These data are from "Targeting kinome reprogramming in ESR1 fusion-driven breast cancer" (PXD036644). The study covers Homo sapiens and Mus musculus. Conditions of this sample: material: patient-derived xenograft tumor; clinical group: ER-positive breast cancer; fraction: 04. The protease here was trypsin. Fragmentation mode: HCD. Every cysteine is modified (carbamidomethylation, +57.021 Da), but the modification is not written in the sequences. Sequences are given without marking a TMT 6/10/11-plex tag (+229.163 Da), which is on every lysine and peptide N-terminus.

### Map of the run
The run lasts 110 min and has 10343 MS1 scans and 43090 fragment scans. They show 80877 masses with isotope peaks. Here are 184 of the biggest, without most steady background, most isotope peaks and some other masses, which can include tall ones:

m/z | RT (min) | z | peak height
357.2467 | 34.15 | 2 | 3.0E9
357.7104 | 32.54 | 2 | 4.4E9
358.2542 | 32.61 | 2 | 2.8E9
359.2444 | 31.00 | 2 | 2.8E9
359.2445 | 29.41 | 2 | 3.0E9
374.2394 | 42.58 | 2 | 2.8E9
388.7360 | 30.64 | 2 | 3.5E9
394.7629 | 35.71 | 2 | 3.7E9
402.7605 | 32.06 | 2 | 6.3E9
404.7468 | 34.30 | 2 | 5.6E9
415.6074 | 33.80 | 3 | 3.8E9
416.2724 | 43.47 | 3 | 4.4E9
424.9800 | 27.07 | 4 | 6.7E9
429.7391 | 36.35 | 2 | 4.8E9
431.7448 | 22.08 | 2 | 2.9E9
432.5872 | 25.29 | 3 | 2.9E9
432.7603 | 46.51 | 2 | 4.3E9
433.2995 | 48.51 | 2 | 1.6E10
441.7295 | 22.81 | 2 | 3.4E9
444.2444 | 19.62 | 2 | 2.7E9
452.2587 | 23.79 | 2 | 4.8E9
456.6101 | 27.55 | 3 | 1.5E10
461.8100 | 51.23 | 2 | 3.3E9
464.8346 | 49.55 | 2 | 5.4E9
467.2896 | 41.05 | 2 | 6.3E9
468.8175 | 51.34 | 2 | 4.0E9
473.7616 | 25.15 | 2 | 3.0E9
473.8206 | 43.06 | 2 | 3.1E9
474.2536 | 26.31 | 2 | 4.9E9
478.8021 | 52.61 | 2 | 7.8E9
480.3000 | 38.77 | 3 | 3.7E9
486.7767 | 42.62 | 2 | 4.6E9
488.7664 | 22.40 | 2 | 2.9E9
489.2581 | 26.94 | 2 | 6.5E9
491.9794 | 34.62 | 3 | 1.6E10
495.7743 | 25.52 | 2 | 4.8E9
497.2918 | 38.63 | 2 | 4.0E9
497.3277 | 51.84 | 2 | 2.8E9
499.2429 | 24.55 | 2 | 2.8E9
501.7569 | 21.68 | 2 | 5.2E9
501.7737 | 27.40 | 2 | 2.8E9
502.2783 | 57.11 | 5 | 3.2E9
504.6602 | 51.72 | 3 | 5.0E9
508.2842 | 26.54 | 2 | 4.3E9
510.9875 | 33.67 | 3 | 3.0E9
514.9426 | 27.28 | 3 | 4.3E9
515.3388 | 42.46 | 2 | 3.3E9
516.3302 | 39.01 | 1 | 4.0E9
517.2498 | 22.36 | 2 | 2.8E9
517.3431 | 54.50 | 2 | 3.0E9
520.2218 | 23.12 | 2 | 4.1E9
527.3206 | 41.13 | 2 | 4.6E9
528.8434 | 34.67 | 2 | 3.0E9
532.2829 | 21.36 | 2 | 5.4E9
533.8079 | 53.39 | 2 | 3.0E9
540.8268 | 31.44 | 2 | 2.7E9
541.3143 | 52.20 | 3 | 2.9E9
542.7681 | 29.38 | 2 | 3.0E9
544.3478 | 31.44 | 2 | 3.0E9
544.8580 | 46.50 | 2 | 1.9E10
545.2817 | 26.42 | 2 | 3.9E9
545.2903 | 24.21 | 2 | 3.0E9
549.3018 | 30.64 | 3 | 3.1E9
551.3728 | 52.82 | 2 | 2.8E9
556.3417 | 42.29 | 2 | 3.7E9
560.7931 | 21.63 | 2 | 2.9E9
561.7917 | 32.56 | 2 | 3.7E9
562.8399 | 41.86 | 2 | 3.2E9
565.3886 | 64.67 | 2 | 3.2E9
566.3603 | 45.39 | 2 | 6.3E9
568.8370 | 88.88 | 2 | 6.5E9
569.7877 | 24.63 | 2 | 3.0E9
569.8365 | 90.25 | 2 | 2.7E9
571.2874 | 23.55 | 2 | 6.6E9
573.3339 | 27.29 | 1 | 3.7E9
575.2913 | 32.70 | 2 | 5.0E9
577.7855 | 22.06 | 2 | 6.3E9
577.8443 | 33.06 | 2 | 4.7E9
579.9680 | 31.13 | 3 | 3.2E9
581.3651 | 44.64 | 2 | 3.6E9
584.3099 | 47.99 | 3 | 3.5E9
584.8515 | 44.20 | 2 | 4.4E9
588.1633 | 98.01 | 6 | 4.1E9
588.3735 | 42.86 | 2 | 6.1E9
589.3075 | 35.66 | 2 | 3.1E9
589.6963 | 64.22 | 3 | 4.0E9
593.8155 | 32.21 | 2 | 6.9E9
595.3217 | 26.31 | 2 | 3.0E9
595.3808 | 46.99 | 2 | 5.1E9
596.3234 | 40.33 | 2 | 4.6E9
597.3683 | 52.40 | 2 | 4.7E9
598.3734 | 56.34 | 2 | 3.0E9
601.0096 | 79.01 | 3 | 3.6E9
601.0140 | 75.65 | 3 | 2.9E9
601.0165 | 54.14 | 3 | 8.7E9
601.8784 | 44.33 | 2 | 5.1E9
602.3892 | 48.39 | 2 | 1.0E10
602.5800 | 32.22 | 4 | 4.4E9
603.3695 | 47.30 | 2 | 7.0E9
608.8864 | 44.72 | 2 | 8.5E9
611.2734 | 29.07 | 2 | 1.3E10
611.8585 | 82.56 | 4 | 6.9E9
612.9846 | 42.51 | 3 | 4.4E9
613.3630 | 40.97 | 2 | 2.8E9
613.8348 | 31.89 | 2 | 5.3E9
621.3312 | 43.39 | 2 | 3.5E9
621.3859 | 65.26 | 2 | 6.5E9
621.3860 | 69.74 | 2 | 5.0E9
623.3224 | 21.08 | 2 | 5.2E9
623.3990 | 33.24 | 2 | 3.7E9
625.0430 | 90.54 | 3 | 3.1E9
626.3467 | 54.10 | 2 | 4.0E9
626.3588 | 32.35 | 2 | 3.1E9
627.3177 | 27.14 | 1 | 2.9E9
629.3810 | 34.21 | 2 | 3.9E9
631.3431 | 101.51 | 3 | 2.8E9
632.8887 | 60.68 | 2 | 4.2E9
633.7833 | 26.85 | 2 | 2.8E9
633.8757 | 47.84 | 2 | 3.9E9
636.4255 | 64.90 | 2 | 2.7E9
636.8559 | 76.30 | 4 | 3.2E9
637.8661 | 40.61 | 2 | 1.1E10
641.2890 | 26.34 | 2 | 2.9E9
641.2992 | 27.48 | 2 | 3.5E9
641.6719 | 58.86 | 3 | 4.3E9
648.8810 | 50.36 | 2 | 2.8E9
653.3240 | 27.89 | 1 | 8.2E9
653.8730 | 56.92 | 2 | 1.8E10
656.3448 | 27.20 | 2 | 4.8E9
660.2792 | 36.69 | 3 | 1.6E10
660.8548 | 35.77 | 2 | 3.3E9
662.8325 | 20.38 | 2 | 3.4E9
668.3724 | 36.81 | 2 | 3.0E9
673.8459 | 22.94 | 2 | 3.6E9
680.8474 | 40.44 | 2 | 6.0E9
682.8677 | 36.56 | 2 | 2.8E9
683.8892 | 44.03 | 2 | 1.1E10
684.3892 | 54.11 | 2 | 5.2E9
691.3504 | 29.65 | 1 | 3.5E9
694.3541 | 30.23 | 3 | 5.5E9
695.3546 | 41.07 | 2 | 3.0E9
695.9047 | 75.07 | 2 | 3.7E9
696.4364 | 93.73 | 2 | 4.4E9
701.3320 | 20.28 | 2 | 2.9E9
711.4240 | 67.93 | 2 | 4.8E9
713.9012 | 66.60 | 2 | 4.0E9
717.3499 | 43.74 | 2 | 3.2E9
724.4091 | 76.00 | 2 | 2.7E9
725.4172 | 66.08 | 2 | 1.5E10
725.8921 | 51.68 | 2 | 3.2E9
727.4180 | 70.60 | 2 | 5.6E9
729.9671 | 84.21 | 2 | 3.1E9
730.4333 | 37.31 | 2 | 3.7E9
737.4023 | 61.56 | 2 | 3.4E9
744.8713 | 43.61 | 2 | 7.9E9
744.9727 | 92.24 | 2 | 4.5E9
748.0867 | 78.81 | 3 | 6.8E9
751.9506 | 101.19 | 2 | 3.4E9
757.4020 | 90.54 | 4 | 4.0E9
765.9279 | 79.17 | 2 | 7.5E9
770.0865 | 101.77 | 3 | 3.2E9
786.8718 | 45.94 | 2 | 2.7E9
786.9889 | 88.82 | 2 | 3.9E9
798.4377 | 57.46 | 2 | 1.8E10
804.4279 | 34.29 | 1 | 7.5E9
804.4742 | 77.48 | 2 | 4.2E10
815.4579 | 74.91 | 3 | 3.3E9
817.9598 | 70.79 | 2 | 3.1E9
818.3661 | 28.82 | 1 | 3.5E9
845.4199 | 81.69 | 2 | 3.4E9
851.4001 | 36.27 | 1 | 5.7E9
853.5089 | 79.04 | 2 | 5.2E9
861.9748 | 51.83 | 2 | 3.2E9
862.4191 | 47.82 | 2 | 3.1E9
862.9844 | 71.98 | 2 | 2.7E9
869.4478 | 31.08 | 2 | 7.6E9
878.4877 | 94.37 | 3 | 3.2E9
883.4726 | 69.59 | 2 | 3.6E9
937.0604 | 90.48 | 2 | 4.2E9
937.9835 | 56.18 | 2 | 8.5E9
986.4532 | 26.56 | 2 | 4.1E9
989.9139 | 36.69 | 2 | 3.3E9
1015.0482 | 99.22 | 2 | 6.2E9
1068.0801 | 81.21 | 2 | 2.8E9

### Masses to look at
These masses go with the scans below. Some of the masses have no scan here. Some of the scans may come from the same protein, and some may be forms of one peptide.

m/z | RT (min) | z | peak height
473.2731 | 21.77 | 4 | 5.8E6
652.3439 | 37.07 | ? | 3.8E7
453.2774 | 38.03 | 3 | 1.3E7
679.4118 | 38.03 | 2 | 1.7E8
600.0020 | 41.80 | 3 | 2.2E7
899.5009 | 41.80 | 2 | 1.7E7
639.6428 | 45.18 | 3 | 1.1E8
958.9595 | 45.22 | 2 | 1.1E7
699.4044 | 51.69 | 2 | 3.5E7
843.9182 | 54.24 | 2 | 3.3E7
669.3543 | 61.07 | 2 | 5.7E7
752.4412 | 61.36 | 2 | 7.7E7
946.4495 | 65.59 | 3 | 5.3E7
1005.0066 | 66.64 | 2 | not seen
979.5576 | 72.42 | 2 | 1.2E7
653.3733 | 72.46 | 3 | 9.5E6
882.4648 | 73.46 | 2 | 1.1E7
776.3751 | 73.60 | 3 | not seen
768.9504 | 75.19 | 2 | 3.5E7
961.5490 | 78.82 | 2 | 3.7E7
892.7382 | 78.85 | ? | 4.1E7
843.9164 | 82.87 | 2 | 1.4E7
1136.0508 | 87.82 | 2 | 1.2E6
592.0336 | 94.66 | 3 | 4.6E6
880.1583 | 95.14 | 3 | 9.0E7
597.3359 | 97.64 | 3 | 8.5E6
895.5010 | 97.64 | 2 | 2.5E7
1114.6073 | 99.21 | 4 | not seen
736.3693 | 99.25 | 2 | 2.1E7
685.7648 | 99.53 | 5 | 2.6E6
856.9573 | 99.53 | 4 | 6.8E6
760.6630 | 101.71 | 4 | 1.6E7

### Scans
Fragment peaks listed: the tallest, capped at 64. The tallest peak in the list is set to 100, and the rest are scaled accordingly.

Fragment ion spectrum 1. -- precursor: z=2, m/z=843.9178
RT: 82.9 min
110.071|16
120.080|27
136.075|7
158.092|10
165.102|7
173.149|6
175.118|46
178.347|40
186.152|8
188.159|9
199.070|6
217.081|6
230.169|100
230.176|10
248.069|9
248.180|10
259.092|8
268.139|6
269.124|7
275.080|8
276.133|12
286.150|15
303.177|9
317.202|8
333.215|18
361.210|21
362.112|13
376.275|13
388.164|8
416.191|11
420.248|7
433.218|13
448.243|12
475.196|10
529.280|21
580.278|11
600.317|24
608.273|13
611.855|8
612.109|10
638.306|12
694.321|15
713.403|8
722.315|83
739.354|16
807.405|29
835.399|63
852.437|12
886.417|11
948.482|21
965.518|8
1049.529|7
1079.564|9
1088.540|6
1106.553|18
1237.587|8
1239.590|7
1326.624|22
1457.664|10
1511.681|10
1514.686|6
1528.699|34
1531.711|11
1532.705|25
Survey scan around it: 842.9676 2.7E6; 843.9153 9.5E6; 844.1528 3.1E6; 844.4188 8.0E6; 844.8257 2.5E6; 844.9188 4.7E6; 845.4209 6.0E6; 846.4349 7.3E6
Identified fragments: y1 (175.118), y2 (303.177), y5 (638.306), y6 (739.354), y7 (852.437), y8 (965.518), y9 (1079.564), y10 (1239.590), y11 (1326.624), b1 (361.210), b2 (448.243), b3 (608.273), b4 (722.315), b5 (835.399), b6 (948.482), b7 (1049.529), b8 (1106.553), b9 (1237.587), y1-NH3 (158.092), y2-NH3 (286.150), y3-NH3 (433.218), b8-H2O (1088.540), a1 (333.215), a2 (420.248), a3 (580.278), a4 (694.321), a5 (807.405), int(SC) (248.069), int(CN) (275.080), int(FQ) (276.133), int(SCN) (362.112), int(CNL) (388.164), int(SCNL) (475.196), imm. F (120.080), intact tag (230.169)
Match: MSCNLITGMFQR, probability 99%
From: Elongation factor 1-gamma (EEF1G, P26641, Homo sapiens)

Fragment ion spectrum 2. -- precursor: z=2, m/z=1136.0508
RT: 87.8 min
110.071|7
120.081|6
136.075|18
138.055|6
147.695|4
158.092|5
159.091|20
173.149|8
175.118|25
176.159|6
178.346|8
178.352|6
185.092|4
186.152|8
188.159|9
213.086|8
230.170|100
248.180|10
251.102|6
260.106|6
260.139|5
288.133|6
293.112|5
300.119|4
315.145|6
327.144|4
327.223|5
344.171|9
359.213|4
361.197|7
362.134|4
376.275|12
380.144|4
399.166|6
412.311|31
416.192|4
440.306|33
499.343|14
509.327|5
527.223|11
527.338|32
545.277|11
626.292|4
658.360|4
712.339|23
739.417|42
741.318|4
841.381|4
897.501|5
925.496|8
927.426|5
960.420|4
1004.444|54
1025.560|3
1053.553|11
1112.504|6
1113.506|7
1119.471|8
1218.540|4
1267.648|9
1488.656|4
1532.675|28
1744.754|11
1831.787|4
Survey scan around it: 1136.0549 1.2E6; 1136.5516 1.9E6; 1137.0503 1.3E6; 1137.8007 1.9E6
Identified fragments: y1 (175.118), y2 (361.197), y5 (712.339), y6 (841.381), y7 (1004.444), y8 (1119.471), y9 (1218.540), y11 (1532.675), y13 (1744.754), y14 (1831.787), b1 (327.223), b2 (440.306), b3 (527.338), b5 (739.417), b6 (925.496), b7 (1053.553), b9 (1267.648), y1-NH3 (158.092), y2-NH3 (344.171), b3-H2O (509.327), a2 (412.311), a3 (499.343), a6 (897.501), a7 (1025.560), int(SP) (185.092), int(PD) (213.086), int(SY) (251.102), int(TW-CO) (260.139), int(TW) (288.133), int(YE) (293.112), int(SPD) (300.119), int(WQ) (315.145), int(YES-H2O) (362.134), int(YES) (380.144), int(PDW) (399.166), int(PDWQ) (527.223), int(PDWQV) (626.292), int(PDWQVD) (741.318), imm. Y (136.075), imm. W (159.091), intact tag (230.170)
Match: PLSPDWQVDYESYTWR, probability 99%
From: Elongation factor 1-gamma (EEF1G, P26641, Homo sapiens)

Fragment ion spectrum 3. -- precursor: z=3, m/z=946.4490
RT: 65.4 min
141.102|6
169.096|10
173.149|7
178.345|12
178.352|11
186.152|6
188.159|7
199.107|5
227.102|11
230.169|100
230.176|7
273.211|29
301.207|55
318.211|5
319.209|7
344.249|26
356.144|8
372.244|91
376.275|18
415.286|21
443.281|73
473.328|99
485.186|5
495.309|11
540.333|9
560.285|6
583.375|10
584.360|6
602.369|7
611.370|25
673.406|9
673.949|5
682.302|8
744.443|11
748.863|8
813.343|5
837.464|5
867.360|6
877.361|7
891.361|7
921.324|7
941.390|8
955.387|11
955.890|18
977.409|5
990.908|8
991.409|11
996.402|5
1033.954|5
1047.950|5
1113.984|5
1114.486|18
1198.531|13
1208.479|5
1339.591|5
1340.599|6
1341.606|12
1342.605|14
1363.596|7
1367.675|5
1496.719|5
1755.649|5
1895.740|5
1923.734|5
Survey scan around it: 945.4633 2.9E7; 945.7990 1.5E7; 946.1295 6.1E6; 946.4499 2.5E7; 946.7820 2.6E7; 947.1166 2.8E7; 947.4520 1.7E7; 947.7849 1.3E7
Identified fragments: y1 (376.275), y2 (473.328), y3 (602.369), y4 (673.406), y5 (744.443), y10 (1367.675), y11 (1496.719), y11++ (748.863), y17++ (1113.984), b1 (301.207), b2 (372.244), b3 (443.281), b4 (540.333), b5 (611.370), b7 (837.464), b11 (1341.606), y3-H2O (584.360), a1 (273.211), a2 (344.249), a3 (415.286), a5 (583.375), int(AP-CO) (141.102), int(AP) (169.096), int(PE-CO) (199.107), int(PE) (227.102), int(PEE) (356.144), int(PEEE) (485.186), intact tag (230.169), b11 13C (1342.605)
Match: AAAPAPEEEMDECEQALAAEPK + a sodium ion in place of a proton (+21.982 Da) (site open), probability 90%
From: Elongation factor 1-gamma (EEF1G, P26641, Homo sapiens)

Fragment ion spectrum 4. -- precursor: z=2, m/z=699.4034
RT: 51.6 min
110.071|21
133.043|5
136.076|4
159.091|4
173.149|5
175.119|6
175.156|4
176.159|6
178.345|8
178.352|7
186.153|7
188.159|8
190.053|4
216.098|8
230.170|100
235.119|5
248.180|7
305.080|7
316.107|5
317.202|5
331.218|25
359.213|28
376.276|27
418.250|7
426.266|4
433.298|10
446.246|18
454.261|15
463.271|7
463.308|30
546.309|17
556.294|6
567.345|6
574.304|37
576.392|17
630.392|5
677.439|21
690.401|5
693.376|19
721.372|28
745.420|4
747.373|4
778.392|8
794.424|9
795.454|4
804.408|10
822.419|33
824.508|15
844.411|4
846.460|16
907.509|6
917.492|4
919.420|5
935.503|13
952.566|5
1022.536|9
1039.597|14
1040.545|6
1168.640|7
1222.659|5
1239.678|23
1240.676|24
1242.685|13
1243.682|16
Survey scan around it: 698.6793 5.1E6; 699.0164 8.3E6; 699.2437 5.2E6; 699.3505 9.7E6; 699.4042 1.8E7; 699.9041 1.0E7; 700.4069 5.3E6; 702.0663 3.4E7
Identified fragments: y1 (376.276), y2 (463.308), y3 (576.392), y4 (677.439), y5 (824.508), y6 (952.566), y7 (1039.597), b1 (359.213), b2 (446.246), b3 (574.304), b4 (721.372), b5 (822.419), b6 (935.503), b7 (1022.536), b3-H2O (556.294), b5-H2O (804.408), b6-H2O (917.492), a1 (331.218), a2 (418.250), a3 (546.309), a4 (693.376), a5 (794.424), a6 (907.509), p-H2O++ (690.401), int(SQ) (216.098), intact tag (230.170)
Match: ESQFTLSK, probability 99%
From: General transcription factor IIH subunit 3 (GTF2H3, Q13889, Homo sapiens)

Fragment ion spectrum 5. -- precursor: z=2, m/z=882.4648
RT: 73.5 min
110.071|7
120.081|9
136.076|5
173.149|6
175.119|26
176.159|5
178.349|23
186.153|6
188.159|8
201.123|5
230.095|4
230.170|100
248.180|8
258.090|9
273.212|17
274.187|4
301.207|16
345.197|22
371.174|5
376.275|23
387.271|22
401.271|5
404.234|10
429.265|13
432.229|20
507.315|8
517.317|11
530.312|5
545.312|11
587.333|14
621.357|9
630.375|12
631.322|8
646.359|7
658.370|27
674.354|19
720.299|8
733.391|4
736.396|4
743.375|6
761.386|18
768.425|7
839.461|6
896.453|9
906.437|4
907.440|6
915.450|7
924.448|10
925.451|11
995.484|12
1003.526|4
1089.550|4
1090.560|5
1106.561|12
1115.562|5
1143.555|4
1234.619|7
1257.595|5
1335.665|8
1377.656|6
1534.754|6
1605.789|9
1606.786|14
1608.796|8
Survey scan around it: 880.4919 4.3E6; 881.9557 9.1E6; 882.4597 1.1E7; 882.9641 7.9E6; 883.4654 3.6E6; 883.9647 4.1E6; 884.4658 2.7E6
Identified fragments: y1 (175.119), y2 (274.187), y3 (387.271), y6 (736.396), y9 (1106.561), y11 (1234.619), y12 (1335.665), b1 (301.207), b2 (429.265), b3 (530.312), b4 (587.333), b5 (658.370), b7 (915.450), b9 (1115.562), b11 (1377.656), a1 (273.212), a2 (401.271), a5 (630.375), int(PCL) (371.174), int(PCLSFD) (720.299), imm. F (120.081), intact tag (230.170)
Match: AQTGAPCLSFDIVR, probability 99%
From: Glutamate-rich WD repeat-containing protein 1 (GRWD1, Q9BQ67, Homo sapiens)

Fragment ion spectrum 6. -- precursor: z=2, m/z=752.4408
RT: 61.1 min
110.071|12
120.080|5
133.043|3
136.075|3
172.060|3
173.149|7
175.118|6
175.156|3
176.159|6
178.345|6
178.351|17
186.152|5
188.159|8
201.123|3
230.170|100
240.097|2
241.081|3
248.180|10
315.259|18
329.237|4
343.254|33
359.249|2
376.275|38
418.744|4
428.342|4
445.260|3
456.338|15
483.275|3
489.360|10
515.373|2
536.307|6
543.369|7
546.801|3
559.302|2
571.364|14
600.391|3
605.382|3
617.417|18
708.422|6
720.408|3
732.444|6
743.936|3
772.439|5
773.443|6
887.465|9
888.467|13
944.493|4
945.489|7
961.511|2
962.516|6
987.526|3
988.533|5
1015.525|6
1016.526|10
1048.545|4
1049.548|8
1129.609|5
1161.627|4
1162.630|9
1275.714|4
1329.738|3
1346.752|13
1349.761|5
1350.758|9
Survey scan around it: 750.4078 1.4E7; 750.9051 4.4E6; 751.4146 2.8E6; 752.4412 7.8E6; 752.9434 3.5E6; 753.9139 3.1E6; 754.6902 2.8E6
Identified fragments: y1 (376.275), y2 (489.360), y4 (617.417), y5 (732.444), y8 (961.511), y9 (1048.545), y10 (1161.627), b1 (343.254), b2 (456.338), b3 (543.369), b4 (600.391), b6 (772.439), b7 (887.465), b8 (944.493), b9 (1015.525), y1-NH3 (359.249), a1 (315.259), a2 (428.342), a3 (515.373), a9 (987.526), intact tag (230.170)
Match: LLSGGDDGALK, probability 99%
From: Glutamate-rich WD repeat-containing protein 1 (GRWD1, Q9BQ67, Homo sapiens)

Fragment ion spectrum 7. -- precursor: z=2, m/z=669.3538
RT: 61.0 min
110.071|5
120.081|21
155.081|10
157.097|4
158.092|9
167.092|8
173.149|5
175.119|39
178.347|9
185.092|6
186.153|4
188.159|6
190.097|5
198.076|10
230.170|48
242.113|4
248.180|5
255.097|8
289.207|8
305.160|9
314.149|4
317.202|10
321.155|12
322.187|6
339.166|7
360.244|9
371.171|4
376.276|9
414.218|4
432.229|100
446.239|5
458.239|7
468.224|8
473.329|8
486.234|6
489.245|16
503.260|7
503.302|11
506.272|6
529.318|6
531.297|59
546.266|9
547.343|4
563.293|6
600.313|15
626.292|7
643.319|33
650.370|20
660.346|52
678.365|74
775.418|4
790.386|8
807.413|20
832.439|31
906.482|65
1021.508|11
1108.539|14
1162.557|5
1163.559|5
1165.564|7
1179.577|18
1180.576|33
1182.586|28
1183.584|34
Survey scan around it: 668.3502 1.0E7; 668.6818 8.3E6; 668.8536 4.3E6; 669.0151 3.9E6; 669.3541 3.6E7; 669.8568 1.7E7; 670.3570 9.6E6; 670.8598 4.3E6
Identified fragments: y1 (175.119), y2 (322.187), y4 (506.272), y5 (563.293), y6 (660.346), y7 (807.413), y8 (906.482), y9 (1021.508), b1 (317.202), b2 (432.229), b3 (531.297), b4 (678.365), b5 (775.418), b6 (832.439), y1-NH3 (158.092), y2-NH3 (305.160), y4-NH3 (489.245), y5-NH3 (546.266), y6-NH3 (643.319), y7-NH3 (790.386), b2-H2O (414.218), a1 (289.207), a3 (503.302), a4 (650.370), int(PG) (155.081), int(PS-CO) (157.097), int(PS) (185.092), int(GPS) (242.113), int(PGPS) (339.166), int(PGPSF) (486.234), imm. F (120.081), intact tag (230.170)
Match: SDVFPGPSFR, probability 99%
From: SURP and G-patch domain-containing protein 2 (SUGP2, Q8IX01, Homo sapiens)

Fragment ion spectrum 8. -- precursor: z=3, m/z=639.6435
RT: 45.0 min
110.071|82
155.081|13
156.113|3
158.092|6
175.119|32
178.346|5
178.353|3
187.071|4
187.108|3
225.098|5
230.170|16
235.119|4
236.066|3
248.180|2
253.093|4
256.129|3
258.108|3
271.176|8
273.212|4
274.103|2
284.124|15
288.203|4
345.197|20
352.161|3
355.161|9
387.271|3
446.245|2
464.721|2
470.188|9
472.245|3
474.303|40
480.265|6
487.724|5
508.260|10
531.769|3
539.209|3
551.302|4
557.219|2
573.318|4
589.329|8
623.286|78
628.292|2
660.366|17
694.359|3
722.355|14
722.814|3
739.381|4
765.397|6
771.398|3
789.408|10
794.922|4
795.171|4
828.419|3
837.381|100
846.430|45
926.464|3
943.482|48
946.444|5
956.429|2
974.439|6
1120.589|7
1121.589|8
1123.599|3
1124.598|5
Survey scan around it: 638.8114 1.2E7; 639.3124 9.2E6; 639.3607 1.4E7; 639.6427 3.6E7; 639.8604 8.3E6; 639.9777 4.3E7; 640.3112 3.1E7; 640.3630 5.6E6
Identified fragments: y1 (175.119), y2 (288.203), y3 (387.271), y4 (474.303), y5 (589.329), y6 (660.366), y7 (789.408), y8 (846.430), y9 (943.482), y9++ (472.245), b1 (345.197), b2 (508.260), b3 (623.286), b4 (722.355), b5 (837.381), b6 (974.439), b6++ (487.724), y1-NH3 (158.092), y2-NH3 (271.176), y7-H2O (771.398), y8-H2O (828.419), y9-NH3 (926.464), y10-H2O++ (531.769), b6-H2O (956.429), a2 (480.265), a4 (694.359), a6 (946.444), int(PG) (155.081), int(GE) (187.071), int(SV) (187.108), int(DH-CO) (225.098), int(HP) (235.119), int(DH) (253.093), int(GEA) (258.108), int(ADS) (274.103), int(PGE) (284.124), int(VDH) (352.161), int(PGEA) (355.161), int(PGEAD) (470.188), int(PGEADS) (557.219), imm. H (110.071), intact tag (230.170)
Match: DYDVDHPGEADSVLR, probability 99%
From: SURP and G-patch domain-containing protein 2 (SUGP2, Q8IX01, Homo sapiens)

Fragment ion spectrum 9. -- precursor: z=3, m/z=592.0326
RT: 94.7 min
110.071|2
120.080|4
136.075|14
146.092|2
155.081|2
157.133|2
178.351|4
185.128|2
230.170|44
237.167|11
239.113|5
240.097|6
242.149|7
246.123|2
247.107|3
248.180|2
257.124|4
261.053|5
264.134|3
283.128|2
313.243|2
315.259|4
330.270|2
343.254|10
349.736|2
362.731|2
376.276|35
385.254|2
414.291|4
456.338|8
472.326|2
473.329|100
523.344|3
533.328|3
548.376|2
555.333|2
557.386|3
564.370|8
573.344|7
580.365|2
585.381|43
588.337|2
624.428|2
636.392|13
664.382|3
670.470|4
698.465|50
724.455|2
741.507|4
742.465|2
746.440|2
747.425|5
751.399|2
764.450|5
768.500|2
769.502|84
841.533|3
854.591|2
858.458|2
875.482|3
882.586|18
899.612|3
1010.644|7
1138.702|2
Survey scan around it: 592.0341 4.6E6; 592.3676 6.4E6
Identified fragments: y1 (376.276), y2 (473.329), y2++ (237.167), y3 (636.392), y4 (764.450), b1 (343.254), b2 (456.338), b3 (585.381), b4 (698.465), b5 (769.502), b6 (882.586), b7 (1010.644), b8 (1138.702), y4-H2O (746.440), y4-NH3 (747.425), y5-NH3 (875.482), a1 (315.259), a3 (557.386), a4 (670.470), a5 (741.507), a6 (854.591), int(LA-CO) (157.133), int(LA) (185.128), int(LQ) (242.149), int(QQ) (257.124), imm. Y (136.075), intact tag (230.170)
Match: LLELALQQYPK, probability 99%
From: DnaJ homolog subfamily C member 1 (Dnajc1, Q61712, Mus musculus)

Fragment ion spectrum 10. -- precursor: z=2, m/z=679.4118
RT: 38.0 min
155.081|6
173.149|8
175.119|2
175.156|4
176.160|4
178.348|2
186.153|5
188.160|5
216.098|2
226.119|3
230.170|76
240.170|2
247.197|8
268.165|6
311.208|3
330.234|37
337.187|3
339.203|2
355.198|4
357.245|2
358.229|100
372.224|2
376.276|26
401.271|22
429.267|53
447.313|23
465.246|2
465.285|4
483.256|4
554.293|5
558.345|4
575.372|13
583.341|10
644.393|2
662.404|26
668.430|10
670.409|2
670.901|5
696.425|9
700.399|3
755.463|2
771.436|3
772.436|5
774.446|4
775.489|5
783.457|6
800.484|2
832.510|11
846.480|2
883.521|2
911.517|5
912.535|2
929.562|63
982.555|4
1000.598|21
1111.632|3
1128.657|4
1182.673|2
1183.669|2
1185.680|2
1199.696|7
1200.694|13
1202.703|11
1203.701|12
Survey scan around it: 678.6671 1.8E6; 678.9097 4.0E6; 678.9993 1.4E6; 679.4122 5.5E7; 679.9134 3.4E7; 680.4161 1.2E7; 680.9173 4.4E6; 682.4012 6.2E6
Identified fragments: y1 (376.276), y2 (447.313), y3 (575.372), y4 (662.404), y5 (775.489), y6 (832.510), y7 (929.562), y7++ (465.285), y8 (1000.598), b1 (358.229), b2 (429.267), b4 (583.341), b5 (696.425), b6 (783.457), b7 (911.517), b8 (982.555), y3-NH3 (558.345), y4-H2O (644.393), y7-NH3 (912.535), a1 (330.234), a2 (401.271), a5 (668.430), a6 (755.463), a7 (883.521), p-H2O++ (670.409), p-NH3++ (670.901), int(PG) (155.081), int(SQ) (216.098), int(APG) (226.119), int(PGL) (268.165), int(APGL) (339.203), int(PGLS) (355.198), int(PGLSQ) (483.256), int(PGLSQA) (554.293), intact tag (230.170)
Match: QAPGLSQAK, probability 99%
From: SURP and G-patch domain-containing protein 2 (SUGP2, Q8IX01, Homo sapiens)

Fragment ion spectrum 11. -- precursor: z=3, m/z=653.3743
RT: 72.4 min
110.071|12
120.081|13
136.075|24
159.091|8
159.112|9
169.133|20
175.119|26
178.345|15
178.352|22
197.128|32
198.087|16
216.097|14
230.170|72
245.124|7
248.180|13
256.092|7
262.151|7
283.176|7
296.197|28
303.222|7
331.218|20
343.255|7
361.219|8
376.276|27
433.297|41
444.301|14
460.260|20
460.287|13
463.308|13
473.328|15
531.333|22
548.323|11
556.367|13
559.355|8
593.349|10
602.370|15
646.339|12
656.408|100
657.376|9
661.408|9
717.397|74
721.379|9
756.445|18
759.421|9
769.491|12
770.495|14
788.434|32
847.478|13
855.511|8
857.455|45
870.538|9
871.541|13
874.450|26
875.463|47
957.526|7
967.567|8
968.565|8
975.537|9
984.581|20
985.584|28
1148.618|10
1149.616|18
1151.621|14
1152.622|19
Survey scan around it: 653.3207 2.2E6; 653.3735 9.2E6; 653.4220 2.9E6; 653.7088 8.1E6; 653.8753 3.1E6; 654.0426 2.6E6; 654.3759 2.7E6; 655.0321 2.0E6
Identified fragments: y1 (175.119), y2 (262.151), y3 (361.219), y4 (460.287), y5 (559.355), y6 (656.408), y7 (769.491), y8 (870.538), y9 (984.581), b1 (331.218), b2 (444.301), b3 (531.333), b4 (602.370), b5 (717.397), b6 (788.434), b7 (875.463), y2-NH3 (245.124), b7-H2O (857.455), a1 (303.222), int(PV-CO) (169.133), int(PV) (197.128), int(NT-H2O) (198.087), int(NT) (216.097), int(PVV) (296.197), intact tag (230.170)
Match: TLSADASVNTLPVVVSR, probability 99%
From: La-related protein 4B (LARP4B, Q92615, Homo sapiens)

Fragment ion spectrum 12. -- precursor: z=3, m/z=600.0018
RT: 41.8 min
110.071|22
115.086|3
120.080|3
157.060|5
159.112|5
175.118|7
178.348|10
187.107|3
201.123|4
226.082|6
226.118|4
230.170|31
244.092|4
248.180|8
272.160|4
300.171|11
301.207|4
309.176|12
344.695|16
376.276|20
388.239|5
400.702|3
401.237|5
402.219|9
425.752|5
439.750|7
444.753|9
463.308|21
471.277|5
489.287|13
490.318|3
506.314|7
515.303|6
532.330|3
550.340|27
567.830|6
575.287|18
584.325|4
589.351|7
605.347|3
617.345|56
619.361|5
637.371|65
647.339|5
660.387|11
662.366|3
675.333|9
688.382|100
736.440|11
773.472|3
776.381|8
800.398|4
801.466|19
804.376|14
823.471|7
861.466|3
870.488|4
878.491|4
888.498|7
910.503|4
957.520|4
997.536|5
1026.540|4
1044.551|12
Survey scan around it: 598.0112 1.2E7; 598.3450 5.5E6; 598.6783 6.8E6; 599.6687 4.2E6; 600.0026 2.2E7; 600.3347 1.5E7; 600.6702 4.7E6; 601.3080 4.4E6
Identified fragments: y1 (376.276), y2 (463.308), y3 (550.340), y4 (637.371), y5 (736.440), y6 (823.471), y7 (910.503), y8 (997.536), b1 (301.207), b2 (388.239), b3 (489.287), b4 (617.345), b5 (688.382), b6 (801.466), b7 (888.498), y3-H2O (532.330), y4-H2O (619.361), b3-H2O (471.277), b7-H2O (870.488), b8-H2O (957.520), b9-H2O (1044.551), a4 (589.351), a5 (660.387), a6 (773.472), int(SV-CO) (159.112), int(SV) (187.107), int(LS) (201.123), int(ALS) (272.160), intact tag (230.170)
Match: ASTQALSSSVSSSK, probability 99%
From: DNA damage-binding protein 1 (DDB1, Q16531, Homo sapiens)

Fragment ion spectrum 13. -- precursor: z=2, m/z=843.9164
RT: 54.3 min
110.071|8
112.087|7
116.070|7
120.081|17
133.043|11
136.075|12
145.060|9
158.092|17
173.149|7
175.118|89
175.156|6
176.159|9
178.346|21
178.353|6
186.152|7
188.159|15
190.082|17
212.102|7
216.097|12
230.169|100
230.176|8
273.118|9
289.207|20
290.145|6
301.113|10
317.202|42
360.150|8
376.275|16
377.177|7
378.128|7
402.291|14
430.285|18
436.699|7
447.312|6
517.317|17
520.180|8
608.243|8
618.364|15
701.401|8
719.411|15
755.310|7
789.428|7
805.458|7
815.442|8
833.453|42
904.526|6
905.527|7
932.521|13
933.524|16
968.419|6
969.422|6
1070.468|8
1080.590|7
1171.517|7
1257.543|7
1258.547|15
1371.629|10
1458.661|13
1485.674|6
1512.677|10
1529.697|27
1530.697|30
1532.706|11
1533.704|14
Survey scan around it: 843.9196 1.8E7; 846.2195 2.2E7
Identified fragments: y1 (175.118), y2 (290.145), y3 (377.177), y5 (608.243), y6 (755.310), y8 (968.419), y11 (1257.543), b1 (317.202), b2 (430.285), b3 (517.317), b4 (618.364), b5 (719.411), b6 (833.453), b7 (932.521), y1-NH3 (158.092), y2-NH3 (273.118), y3-NH3 (360.150), y4-NH3 (520.180), b5-H2O (701.401), b6-H2O (815.442), a1 (289.207), a2 (402.291), a6 (805.458), a7 (904.526), int(TN) (216.097), imm. R-NH3 (112.087), imm. F (120.081), imm. C(cam) (133.043), intact tag (230.169), b7 13C (933.524), y8 13C (969.422)
Match: SLSTTNVFACSDR, probability 99%
From: DNA damage-binding protein 1 (DDB1, Q16531, Homo sapiens)

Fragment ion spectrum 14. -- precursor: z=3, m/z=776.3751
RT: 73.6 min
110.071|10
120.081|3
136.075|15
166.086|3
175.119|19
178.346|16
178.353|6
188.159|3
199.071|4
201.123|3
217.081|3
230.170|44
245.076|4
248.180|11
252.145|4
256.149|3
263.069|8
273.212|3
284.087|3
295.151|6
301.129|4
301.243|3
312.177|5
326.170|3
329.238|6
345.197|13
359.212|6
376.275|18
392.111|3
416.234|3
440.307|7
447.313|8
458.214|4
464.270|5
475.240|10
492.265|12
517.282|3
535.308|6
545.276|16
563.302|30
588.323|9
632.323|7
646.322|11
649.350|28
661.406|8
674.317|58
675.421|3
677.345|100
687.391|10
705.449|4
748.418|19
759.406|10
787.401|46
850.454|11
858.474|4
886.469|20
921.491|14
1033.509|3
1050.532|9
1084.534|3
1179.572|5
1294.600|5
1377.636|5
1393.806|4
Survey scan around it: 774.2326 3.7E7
Identified fragments: y1 (175.119), y2 (312.177), y3 (475.240), y4 (588.323), y5 (687.391), y6 (850.454), y7 (921.491), y8 (1050.532), y9 (1179.572), y10 (1294.600), b1 (359.212), b2 (416.234), b3 (545.276), b4 (674.317), b5 (787.401), b6 (886.469), b7 (1033.509), y2-NH3 (295.151), y3-NH3 (458.214), y11-CH4SO (1377.636), b8-CH4SO (1084.534), a3 (517.282), a4 (646.322), a5 (759.406), a6 (858.474), int(M[+15.9949]DE) (392.111), imm. H (110.071), imm. Y (136.075), intact tag (230.170)
Match: EGEELVM[+15.9949]DEEAYVLYHR, probability 99%
From: Glutamate-rich WD repeat-containing protein 1 (GRWD1, Q9BQ67, Homo sapiens)

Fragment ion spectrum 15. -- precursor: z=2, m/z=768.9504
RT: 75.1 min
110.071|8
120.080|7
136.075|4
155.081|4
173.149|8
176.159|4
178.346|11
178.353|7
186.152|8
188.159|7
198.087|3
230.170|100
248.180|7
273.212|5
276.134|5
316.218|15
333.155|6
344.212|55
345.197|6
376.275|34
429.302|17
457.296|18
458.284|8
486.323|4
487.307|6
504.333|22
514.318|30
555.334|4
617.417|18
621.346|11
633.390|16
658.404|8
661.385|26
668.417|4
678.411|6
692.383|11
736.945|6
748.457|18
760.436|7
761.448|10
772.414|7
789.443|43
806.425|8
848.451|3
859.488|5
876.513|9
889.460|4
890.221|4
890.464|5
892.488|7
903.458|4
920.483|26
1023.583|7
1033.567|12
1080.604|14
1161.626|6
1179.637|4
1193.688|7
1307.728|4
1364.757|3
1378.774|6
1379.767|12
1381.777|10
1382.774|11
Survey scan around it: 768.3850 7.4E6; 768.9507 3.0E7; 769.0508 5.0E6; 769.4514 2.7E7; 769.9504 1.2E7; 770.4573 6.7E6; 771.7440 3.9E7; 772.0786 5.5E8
Identified fragments: y1 (376.275), y2 (504.333), y3 (617.417), y4 (748.457), y5 (876.513), y6 (1023.583), y7 (1080.604), y8 (1193.688), b1 (344.212), b2 (457.296), b3 (514.318), b4 (661.385), b5 (789.443), b6 (920.483), b7 (1033.567), b8 (1161.626), y2-NH3 (487.307), y5-NH3 (859.488), b5-NH3 (772.414), b6-NH3 (903.458), a1 (316.218), a2 (429.302), a3 (486.323), a4 (633.390), a5 (761.448), a6 (892.488), p-NH3++ (760.436), int(FQ) (276.134), int(GFQ) (333.155), imm. F (120.080), intact tag (230.170)
Match: NLGFQMLQK, probability 99%
From: SURP and G-patch domain-containing protein 2 (SUGP2, Q8IX01, Homo sapiens)

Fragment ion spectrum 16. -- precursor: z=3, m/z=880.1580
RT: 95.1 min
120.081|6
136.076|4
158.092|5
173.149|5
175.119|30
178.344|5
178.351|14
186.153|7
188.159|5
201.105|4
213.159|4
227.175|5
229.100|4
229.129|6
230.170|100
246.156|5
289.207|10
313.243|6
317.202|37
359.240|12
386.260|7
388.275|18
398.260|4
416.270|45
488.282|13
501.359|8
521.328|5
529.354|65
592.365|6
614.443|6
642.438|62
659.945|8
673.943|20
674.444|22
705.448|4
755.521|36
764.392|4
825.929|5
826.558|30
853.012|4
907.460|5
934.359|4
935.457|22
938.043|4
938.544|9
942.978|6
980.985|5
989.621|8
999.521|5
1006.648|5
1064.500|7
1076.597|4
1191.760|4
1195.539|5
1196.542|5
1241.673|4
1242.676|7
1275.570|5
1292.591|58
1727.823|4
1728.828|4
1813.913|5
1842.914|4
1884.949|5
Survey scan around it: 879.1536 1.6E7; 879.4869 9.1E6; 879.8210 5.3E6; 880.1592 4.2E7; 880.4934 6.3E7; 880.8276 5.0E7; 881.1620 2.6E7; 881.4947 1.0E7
Identified fragments: y1 (175.119), y2 (246.156), y3 (359.240), y4 (488.282), y6 (764.392), y8 (935.457), y9 (1064.500), y10 (1195.539), y11 (1292.591), b1 (317.202), b2 (416.270), b3 (529.354), b4 (642.438), b5 (755.521), b6 (826.558), b7 (989.621), b8++ (673.943), b13++ (938.043), y1-NH3 (158.092), y2-NH3 (229.129), y11-NH3 (1275.570), b2-H2O (398.260), a1 (289.207), a2 (388.275), a3 (501.359), a4 (614.443), int(PM-CO) (201.105), int(VL) (213.159), int(LL) (227.175), int(PM) (229.100), int(YK) (521.328), int(AYK) (592.365), int(LAYK) (705.448), imm. F (120.081), imm. Y (136.076), intact tag (230.170), b8++ 13C (674.444), y10 13C (1196.542)
Match: SVLLLAYKPMEGNFEEIAR, probability 99%
From: DNA damage-binding protein 1 (DDB1, Q16531, Homo sapiens)

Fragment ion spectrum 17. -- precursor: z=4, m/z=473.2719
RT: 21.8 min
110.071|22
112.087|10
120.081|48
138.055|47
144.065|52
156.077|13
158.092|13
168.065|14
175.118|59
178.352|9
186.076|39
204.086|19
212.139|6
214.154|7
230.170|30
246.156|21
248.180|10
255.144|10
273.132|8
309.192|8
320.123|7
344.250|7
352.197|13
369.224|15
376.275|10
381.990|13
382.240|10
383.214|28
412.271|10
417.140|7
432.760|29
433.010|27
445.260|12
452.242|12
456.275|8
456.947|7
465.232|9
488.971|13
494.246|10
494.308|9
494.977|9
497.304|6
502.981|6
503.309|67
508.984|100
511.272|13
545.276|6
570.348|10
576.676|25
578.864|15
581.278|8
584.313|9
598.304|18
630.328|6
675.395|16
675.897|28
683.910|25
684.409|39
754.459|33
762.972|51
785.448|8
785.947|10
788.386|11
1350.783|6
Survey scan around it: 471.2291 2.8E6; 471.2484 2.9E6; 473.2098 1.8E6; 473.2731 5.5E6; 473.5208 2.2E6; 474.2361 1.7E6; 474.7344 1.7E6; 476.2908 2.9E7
Identified fragments: y1 (175.118), y3 (369.224), y5++ (412.271), b6++ (578.864), y1-NH3 (158.092), y2-NH3 (255.144), y3-NH3 (352.197), b2-NH3 (497.304), HexNAc fragment oxonium (138.055), HexNAc fragment oxonium (144.065), HexNAc-2H2O oxonium (168.065), HexNAc-H2O oxonium (186.076), HexNAc oxonium (204.086), Y0++++ (381.990), Y1++++ (432.760), Y0+++ (508.984), Y1+++ (576.676), Y0++ (762.972), imm. R-NH3 (112.087), intact tag (230.170), Y0++++ 13C (382.240), Y1++++ 13C (433.010)
Match: RQSTPKPPR and O-linked sugar of composition HexNAc1Hex1 (+365.132 Da), position not fixed by the fragments, probability 90%
From: ABI family member 3 binding protein (Abi3bp, A0A338P6S8, Mus musculus)

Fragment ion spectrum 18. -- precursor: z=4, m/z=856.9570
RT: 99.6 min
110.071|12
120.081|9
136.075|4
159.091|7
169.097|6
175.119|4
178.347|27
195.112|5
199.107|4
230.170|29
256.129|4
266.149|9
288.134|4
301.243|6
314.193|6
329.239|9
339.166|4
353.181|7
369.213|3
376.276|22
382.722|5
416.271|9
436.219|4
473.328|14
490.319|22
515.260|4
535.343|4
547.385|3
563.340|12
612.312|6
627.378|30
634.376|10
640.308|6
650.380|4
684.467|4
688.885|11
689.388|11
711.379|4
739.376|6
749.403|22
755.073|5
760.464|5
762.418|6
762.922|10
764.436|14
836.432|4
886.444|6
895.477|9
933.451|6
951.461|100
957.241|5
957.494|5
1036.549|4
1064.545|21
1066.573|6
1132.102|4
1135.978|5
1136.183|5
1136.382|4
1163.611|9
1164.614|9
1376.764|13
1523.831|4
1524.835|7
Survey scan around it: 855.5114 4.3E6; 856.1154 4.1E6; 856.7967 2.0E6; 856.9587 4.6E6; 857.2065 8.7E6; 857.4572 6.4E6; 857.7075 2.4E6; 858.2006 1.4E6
Identified fragments: y1 (376.276), y2 (490.319), y3 (627.378), y3++ (314.193), y4 (764.436), y4++ (382.722), y5 (895.477), y10 (1376.764), y10++ (688.885), y11 (1523.831), y11++ (762.418), b1 (329.239), b2 (416.271), b3 (563.340), b4 (634.376), b5 (749.403), b6 (836.432), b7 (951.461), b8 (1064.545), b9 (1163.611), b7-H2O (933.451), a1 (301.243), a3 (535.343), a8 (1036.549), int(PA) (169.097), int(PP) (195.112), int(PT) (199.107), int(PAS) (256.129), int(PPA) (266.149), int(TW) (288.134), int(PPAS) (353.181), int(PTLG) (369.213), int(PPASTW) (640.308), imm. H (110.071), imm. F (120.081), imm. W (159.091), intact tag (230.170), y10++ 13C (689.388), y11++ 13C (762.922), b9 13C (1164.614), y11 13C (1524.835)
Match: VSFADSDIVPPASTWVFPTLGIMHHNK, probability 99%
From: Elongation factor 1-gamma (EEF1G, P26641, Homo sapiens)

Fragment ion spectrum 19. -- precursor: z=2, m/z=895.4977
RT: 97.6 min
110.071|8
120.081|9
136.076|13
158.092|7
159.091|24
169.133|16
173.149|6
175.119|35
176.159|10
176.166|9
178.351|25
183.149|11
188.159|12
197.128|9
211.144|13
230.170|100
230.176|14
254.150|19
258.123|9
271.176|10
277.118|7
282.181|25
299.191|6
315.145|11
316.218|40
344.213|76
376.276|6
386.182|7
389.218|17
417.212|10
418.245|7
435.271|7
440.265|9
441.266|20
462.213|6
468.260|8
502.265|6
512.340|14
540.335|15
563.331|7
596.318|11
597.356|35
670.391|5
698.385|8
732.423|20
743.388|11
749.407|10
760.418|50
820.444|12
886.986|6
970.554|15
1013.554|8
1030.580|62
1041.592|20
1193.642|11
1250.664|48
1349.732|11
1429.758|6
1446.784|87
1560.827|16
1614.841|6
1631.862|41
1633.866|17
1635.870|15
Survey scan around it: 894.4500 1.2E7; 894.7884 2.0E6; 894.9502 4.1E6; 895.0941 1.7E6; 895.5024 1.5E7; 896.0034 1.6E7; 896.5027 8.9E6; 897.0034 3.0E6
Identified fragments: y1 (175.119), y3 (435.271), y4 (563.331), y5 (749.407), y6 (820.444), y8 (1030.580), y9 (1193.642), y10 (1250.664), y11 (1349.732), y12 (1446.784), b1 (344.213), b2 (441.266), b3 (540.335), b4 (597.356), b5 (760.418), b7 (970.554), b8 (1041.592), y1-NH3 (158.092), y2-NH3 (271.176), y3-NH3 (418.245), y8-NH3 (1013.554), y12-NH3 (1429.758), b5-NH3 (743.388), a1 (316.218), a3 (512.340), a5 (732.423), p-NH3++ (886.986), int(PV-CO) (169.133), int(PL-CO) (183.149), int(PV) (197.128), int(PL) (211.144), int(PVG) (254.150), int(AW) (258.123), int(PLA) (282.181), int(WQ) (315.145), int(AWQ) (386.182), int(QFL) (389.218), int(PVGY) (417.212), int(WQF) (462.213), int(PLAW) (468.260), int(PLAWQ) (596.318), imm. F (120.081), imm. Y (136.076), imm. W (159.091), intact tag (230.170)
Match: NPVGYPLAWQFLR, probability 99%
From: Endoplasmic reticulum aminopeptidase 1 (ERAP1, Q9NZ08, Homo sapiens)

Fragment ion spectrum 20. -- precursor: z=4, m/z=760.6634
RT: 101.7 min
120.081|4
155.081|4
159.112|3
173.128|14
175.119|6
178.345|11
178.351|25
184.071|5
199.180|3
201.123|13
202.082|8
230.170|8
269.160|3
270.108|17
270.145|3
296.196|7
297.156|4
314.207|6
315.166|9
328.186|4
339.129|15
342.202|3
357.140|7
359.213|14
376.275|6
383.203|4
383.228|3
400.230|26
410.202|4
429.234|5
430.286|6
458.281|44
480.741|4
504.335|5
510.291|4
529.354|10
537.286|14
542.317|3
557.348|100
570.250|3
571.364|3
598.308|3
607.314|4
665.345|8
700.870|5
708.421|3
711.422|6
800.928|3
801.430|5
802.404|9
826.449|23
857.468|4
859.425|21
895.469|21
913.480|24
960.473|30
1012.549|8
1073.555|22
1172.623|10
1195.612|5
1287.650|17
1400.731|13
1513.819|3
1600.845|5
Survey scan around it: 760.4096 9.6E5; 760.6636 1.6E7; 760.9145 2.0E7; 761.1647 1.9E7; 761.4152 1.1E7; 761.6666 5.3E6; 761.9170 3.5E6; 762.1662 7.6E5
Identified fragments: y1 (175.119), y3 (400.230), y4 (537.286), y5 (665.345), y6 (802.404), y7 (859.425), y8 (960.473), y8++ (480.741), y9 (1073.555), y10 (1172.623), y11 (1287.650), y12 (1400.731), y12++ (700.870), y13 (1513.819), y14 (1600.845), y14++ (800.928), y15++ (857.468), b1 (359.213), b2 (458.281), b3 (557.348), b5 (711.422), b6 (826.449), b7 (913.480), b8 (1012.549), y3-NH3 (383.203), b7-H2O (895.469), b10-H2O (1195.612), a2 (430.286), a3 (529.354), int(PG) (155.081), int(SL-CO) (173.128), int(NS-H2O) (184.071), int(SL) (201.123), int(NS) (202.082), int(PGD) (270.108), int(VVP) (296.196), int(NSL-H2O) (297.156), int(SLL) (314.207), int(NSL) (315.166), int(LDV) (328.186), int(ILD) (342.202), int(PGDS) (357.140), int(SILD) (429.234), int(PGDSVN) (570.250), intact tag (230.170), y14++ 13C (801.430)
Match: EVVPGDSVNSLLSILDVITGHQHPQR, probability 99%
From: Patatin-like phospholipase domain-containing protein 6 (PNPLA6, Q8IY17, Homo sapiens)

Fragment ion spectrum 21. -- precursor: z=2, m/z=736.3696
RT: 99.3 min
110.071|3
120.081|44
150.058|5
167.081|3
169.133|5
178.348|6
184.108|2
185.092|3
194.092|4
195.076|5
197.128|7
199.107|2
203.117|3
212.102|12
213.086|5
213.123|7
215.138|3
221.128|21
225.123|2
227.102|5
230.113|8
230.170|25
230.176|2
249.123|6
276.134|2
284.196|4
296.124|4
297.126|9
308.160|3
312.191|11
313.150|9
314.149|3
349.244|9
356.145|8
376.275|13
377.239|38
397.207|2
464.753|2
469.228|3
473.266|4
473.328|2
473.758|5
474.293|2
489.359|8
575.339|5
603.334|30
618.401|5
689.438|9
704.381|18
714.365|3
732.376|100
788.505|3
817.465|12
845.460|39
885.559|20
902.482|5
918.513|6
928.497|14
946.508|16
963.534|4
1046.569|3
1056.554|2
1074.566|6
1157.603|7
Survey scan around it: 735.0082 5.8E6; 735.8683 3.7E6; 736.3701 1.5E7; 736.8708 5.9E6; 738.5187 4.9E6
Identified fragments: y1 (150.058), y2 (297.126), b1 (377.239), b2 (474.293), b3 (603.334), b4 (732.376), b5 (845.460), b6 (946.508), b7 (1074.566), b4-H2O (714.365), b6-H2O (928.497), b7-H2O (1056.554), b8-H2O (1157.603), a1 (349.244), a3 (575.339), a4 (704.381), a5 (817.465), a6 (918.513), a7 (1046.569), int(LT-H2O) (197.128), int(PE-CO) (199.107), int(TQ-H2O) (212.102), int(LT) (215.138), int(TF-CO) (221.128), int(PE) (227.102), int(TQ) (230.113), int(TF) (249.123), int(PEE) (356.145), int(PEEL) (469.228), imm. F (120.081), intact tag (230.170)
Match: FPEELTQTFM, probability 99%
From: Elongation factor 1-gamma (EEF1G, P26641, Homo sapiens)

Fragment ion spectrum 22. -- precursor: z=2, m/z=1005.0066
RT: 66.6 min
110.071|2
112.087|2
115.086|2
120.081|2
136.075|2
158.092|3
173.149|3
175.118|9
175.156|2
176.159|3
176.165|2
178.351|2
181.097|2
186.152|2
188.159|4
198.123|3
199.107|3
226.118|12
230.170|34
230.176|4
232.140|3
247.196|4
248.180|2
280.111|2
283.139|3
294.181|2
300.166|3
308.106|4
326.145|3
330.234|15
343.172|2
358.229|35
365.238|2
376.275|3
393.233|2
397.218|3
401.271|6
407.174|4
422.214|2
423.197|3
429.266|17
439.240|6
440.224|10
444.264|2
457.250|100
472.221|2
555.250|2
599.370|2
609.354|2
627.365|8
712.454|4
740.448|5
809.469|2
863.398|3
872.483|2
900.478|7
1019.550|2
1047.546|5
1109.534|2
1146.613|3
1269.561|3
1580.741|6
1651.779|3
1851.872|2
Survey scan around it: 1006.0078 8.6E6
Identified fragments: y1 (175.118), y2 (232.140), y4 (457.250), y7 (863.398), y9 (1109.534), y10 (1269.561), y13 (1580.741), y14 (1651.779), b1 (358.229), b2 (429.266), b4 (627.365), b5 (740.448), b6 (900.478), b7 (1047.546), b8 (1146.613), y1-NH3 (158.092), y3-NH3 (343.172), y4-H2O (439.240), y4-NH3 (440.224), y5-NH3 (555.250), y7-H2O++ (423.197), b4-H2O (609.354), a1 (330.234), a2 (401.271), a4 (599.370), a5 (712.454), a6 (872.483), a7 (1019.550), int(PT-H2O) (181.097), int(PQ-CO) (198.123), int(PT) (199.107), int(PQ) (226.118), int(CF-CO) (280.111), int(PQG) (283.139), int(CF) (308.106), int(CFV) (407.174), int(PTIC) (472.221), imm. R-NH3 (112.087), imm. F (120.081), imm. Y (136.075), intact tag (230.170)
Match: QAPTICFVYQDPQGR, probability 99%
From: DNA damage-binding protein 1 (DDB1, Q16531, Homo sapiens)

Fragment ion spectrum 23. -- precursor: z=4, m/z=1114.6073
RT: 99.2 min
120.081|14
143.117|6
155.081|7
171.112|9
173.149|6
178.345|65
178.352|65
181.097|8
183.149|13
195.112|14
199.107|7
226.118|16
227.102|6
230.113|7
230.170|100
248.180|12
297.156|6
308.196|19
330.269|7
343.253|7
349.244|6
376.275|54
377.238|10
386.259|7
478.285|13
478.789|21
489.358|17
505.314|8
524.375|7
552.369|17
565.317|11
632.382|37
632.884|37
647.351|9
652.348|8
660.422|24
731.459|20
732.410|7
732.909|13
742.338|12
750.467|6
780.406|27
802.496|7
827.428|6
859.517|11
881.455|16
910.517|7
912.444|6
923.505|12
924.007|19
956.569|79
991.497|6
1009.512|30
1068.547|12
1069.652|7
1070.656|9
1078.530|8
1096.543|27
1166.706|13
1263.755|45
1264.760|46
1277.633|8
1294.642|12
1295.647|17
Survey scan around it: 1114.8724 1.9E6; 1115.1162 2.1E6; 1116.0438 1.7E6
Identified fragments: y1 (376.275), y2 (489.358), y4 (660.422), y5 (731.459), y6 (802.496), y7 (859.517), y8 (956.569), y8++ (478.789), y9 (1069.652), y10 (1166.706), y11 (1263.755), y11++ (632.382), b1 (377.238), b2 (478.285), b3 (565.317), b4 (652.348), b5 (780.406), b6 (881.455), b7 (1009.512), b8 (1096.543), b10 (1294.642), b13++ (923.505), b7-H2O (991.497), b8-H2O (1078.530), a1 (349.244), a8 (1068.547), int(LG-CO) (143.117), int(PG) (155.081), int(LG) (171.112), int(PT-H2O) (181.097), int(PP) (195.112), int(PT) (199.107), int(PGA) (226.118), int(QT) (230.113), int(PGAA) (297.156), int(PPL) (308.196), int(PPK) (552.369), int(PTPPK) (750.467), imm. F (120.081), intact tag (230.170), y11++ 13C (632.884), b13++ 13C (924.007), y9 13C (1070.656), y11 13C (1264.760), b10 13C (1295.647)
Match: FTSSQTQSPTPPKPPSPSFELGLSSFPPLPGAAGNLK isolated at M+1, probability 99%
From: La-related protein 4B (LARP4B, Q92615, Homo sapiens)

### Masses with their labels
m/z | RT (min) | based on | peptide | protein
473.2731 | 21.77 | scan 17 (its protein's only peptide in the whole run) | RQSTPKPPR, carrying O-linked sugar of composition HexNAc1Hex1 (+365.132 Da) at an undetermined site | Abi3bp (rests on one peptide)
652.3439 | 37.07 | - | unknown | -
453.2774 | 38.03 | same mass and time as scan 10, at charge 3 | QAPGLSQAK | SUGP2
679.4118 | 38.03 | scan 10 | QAPGLSQAK | SUGP2
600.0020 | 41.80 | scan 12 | ASTQALSSSVSSSK | DDB1
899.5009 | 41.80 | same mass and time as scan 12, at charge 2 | ASTQALSSSVSSSK | DDB1
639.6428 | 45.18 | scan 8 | DYDVDHPGEADSVLR | SUGP2
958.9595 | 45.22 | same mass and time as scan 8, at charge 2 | DYDVDHPGEADSVLR | SUGP2
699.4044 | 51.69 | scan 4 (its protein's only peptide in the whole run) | ESQFTLSK | GTF2H3 (rests on one peptide)
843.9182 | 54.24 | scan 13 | SLSTTNVFACSDR | DDB1
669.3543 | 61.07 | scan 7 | SDVFPGPSFR | SUGP2
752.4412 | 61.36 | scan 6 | LLSGGDDGALK | GRWD1
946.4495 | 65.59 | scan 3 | AAAPAPEEEMDECEQALAAEPK with a sodium ion in place of a proton (+21.982 Da); the site is not settled | EEF1G
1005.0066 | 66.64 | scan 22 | QAPTICFVYQDPQGR | DDB1
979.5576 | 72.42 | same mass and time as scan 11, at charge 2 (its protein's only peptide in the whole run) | TLSADASVNTLPVVVSR | LARP4B (rests on one peptide)
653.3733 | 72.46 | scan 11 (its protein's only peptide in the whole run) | TLSADASVNTLPVVVSR | LARP4B (rests on one peptide)
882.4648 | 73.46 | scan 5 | AQTGAPCLSFDIVR | GRWD1
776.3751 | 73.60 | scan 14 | EGEELVM[+15.9949]DEEAYVLYHR | GRWD1
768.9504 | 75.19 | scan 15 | NLGFQMLQK | SUGP2
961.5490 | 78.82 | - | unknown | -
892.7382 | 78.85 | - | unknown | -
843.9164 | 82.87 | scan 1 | MSCNLITGMFQR | EEF1G
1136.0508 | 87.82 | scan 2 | PLSPDWQVDYESYTWR | EEF1G
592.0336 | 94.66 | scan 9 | LLELALQQYPK | Dnajc1
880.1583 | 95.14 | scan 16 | SVLLLAYKPMEGNFEEIAR | DDB1
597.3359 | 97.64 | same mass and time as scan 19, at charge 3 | NPVGYPLAWQFLR | ERAP1
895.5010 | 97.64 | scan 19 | NPVGYPLAWQFLR | ERAP1
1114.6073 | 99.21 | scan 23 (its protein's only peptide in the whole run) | FTSSQTQSPTPPKPPSPSFELGLSSFPPLPGAAGNLK isolated at M+1 | LARP4B (rests on one peptide)
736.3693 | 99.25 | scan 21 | FPEELTQTFM | EEF1G
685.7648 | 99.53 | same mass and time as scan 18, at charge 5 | VSFADSDIVPPASTWVFPTLGIMHHNK | EEF1G
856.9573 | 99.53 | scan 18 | VSFADSDIVPPASTWVFPTLGIMHHNK | EEF1G
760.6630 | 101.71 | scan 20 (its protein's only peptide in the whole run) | EVVPGDSVNSLLSILDVITGHQHPQR | PNPLA6 (rests on one peptide)

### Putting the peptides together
- Scans 1, 2, 3, 18 and 21: 5 peptides of Elongation factor 1-gamma (EEF1G, P26641, Homo sapiens). These scans cover residues 99-125, 254-275, 328-348 and 385-400 of its 437 residues.
- Scans 5, 6 and 14: 3 peptides of Glutamate-rich WD repeat-containing protein 1 (GRWD1, Q9BQ67, Homo sapiens). These scans cover residues 43-73 and 323-333 of its 446 residues.
- Scans 7, 8, 10 and 15: 4 peptides of SURP and G-patch domain-containing protein 2 (SUGP2, Q8IX01, Homo sapiens). These scans cover residues 82-91, 190-204, 716-724 and 1013-1021 of its 1082 residues.
- Scans 11 and 23: 2 peptides of La-related protein 4B (LARP4B, Q92615, Homo sapiens). These scans cover residues 509-545 and 566-582 of its 738 residues.
- Scans 12, 13, 16 and 22: 4 peptides of DNA damage-binding protein 1 (DDB1, Q16531, Homo sapiens). These scans cover residues 174-188, 643-655, 756-769 and 929-947 of its 1140 residues.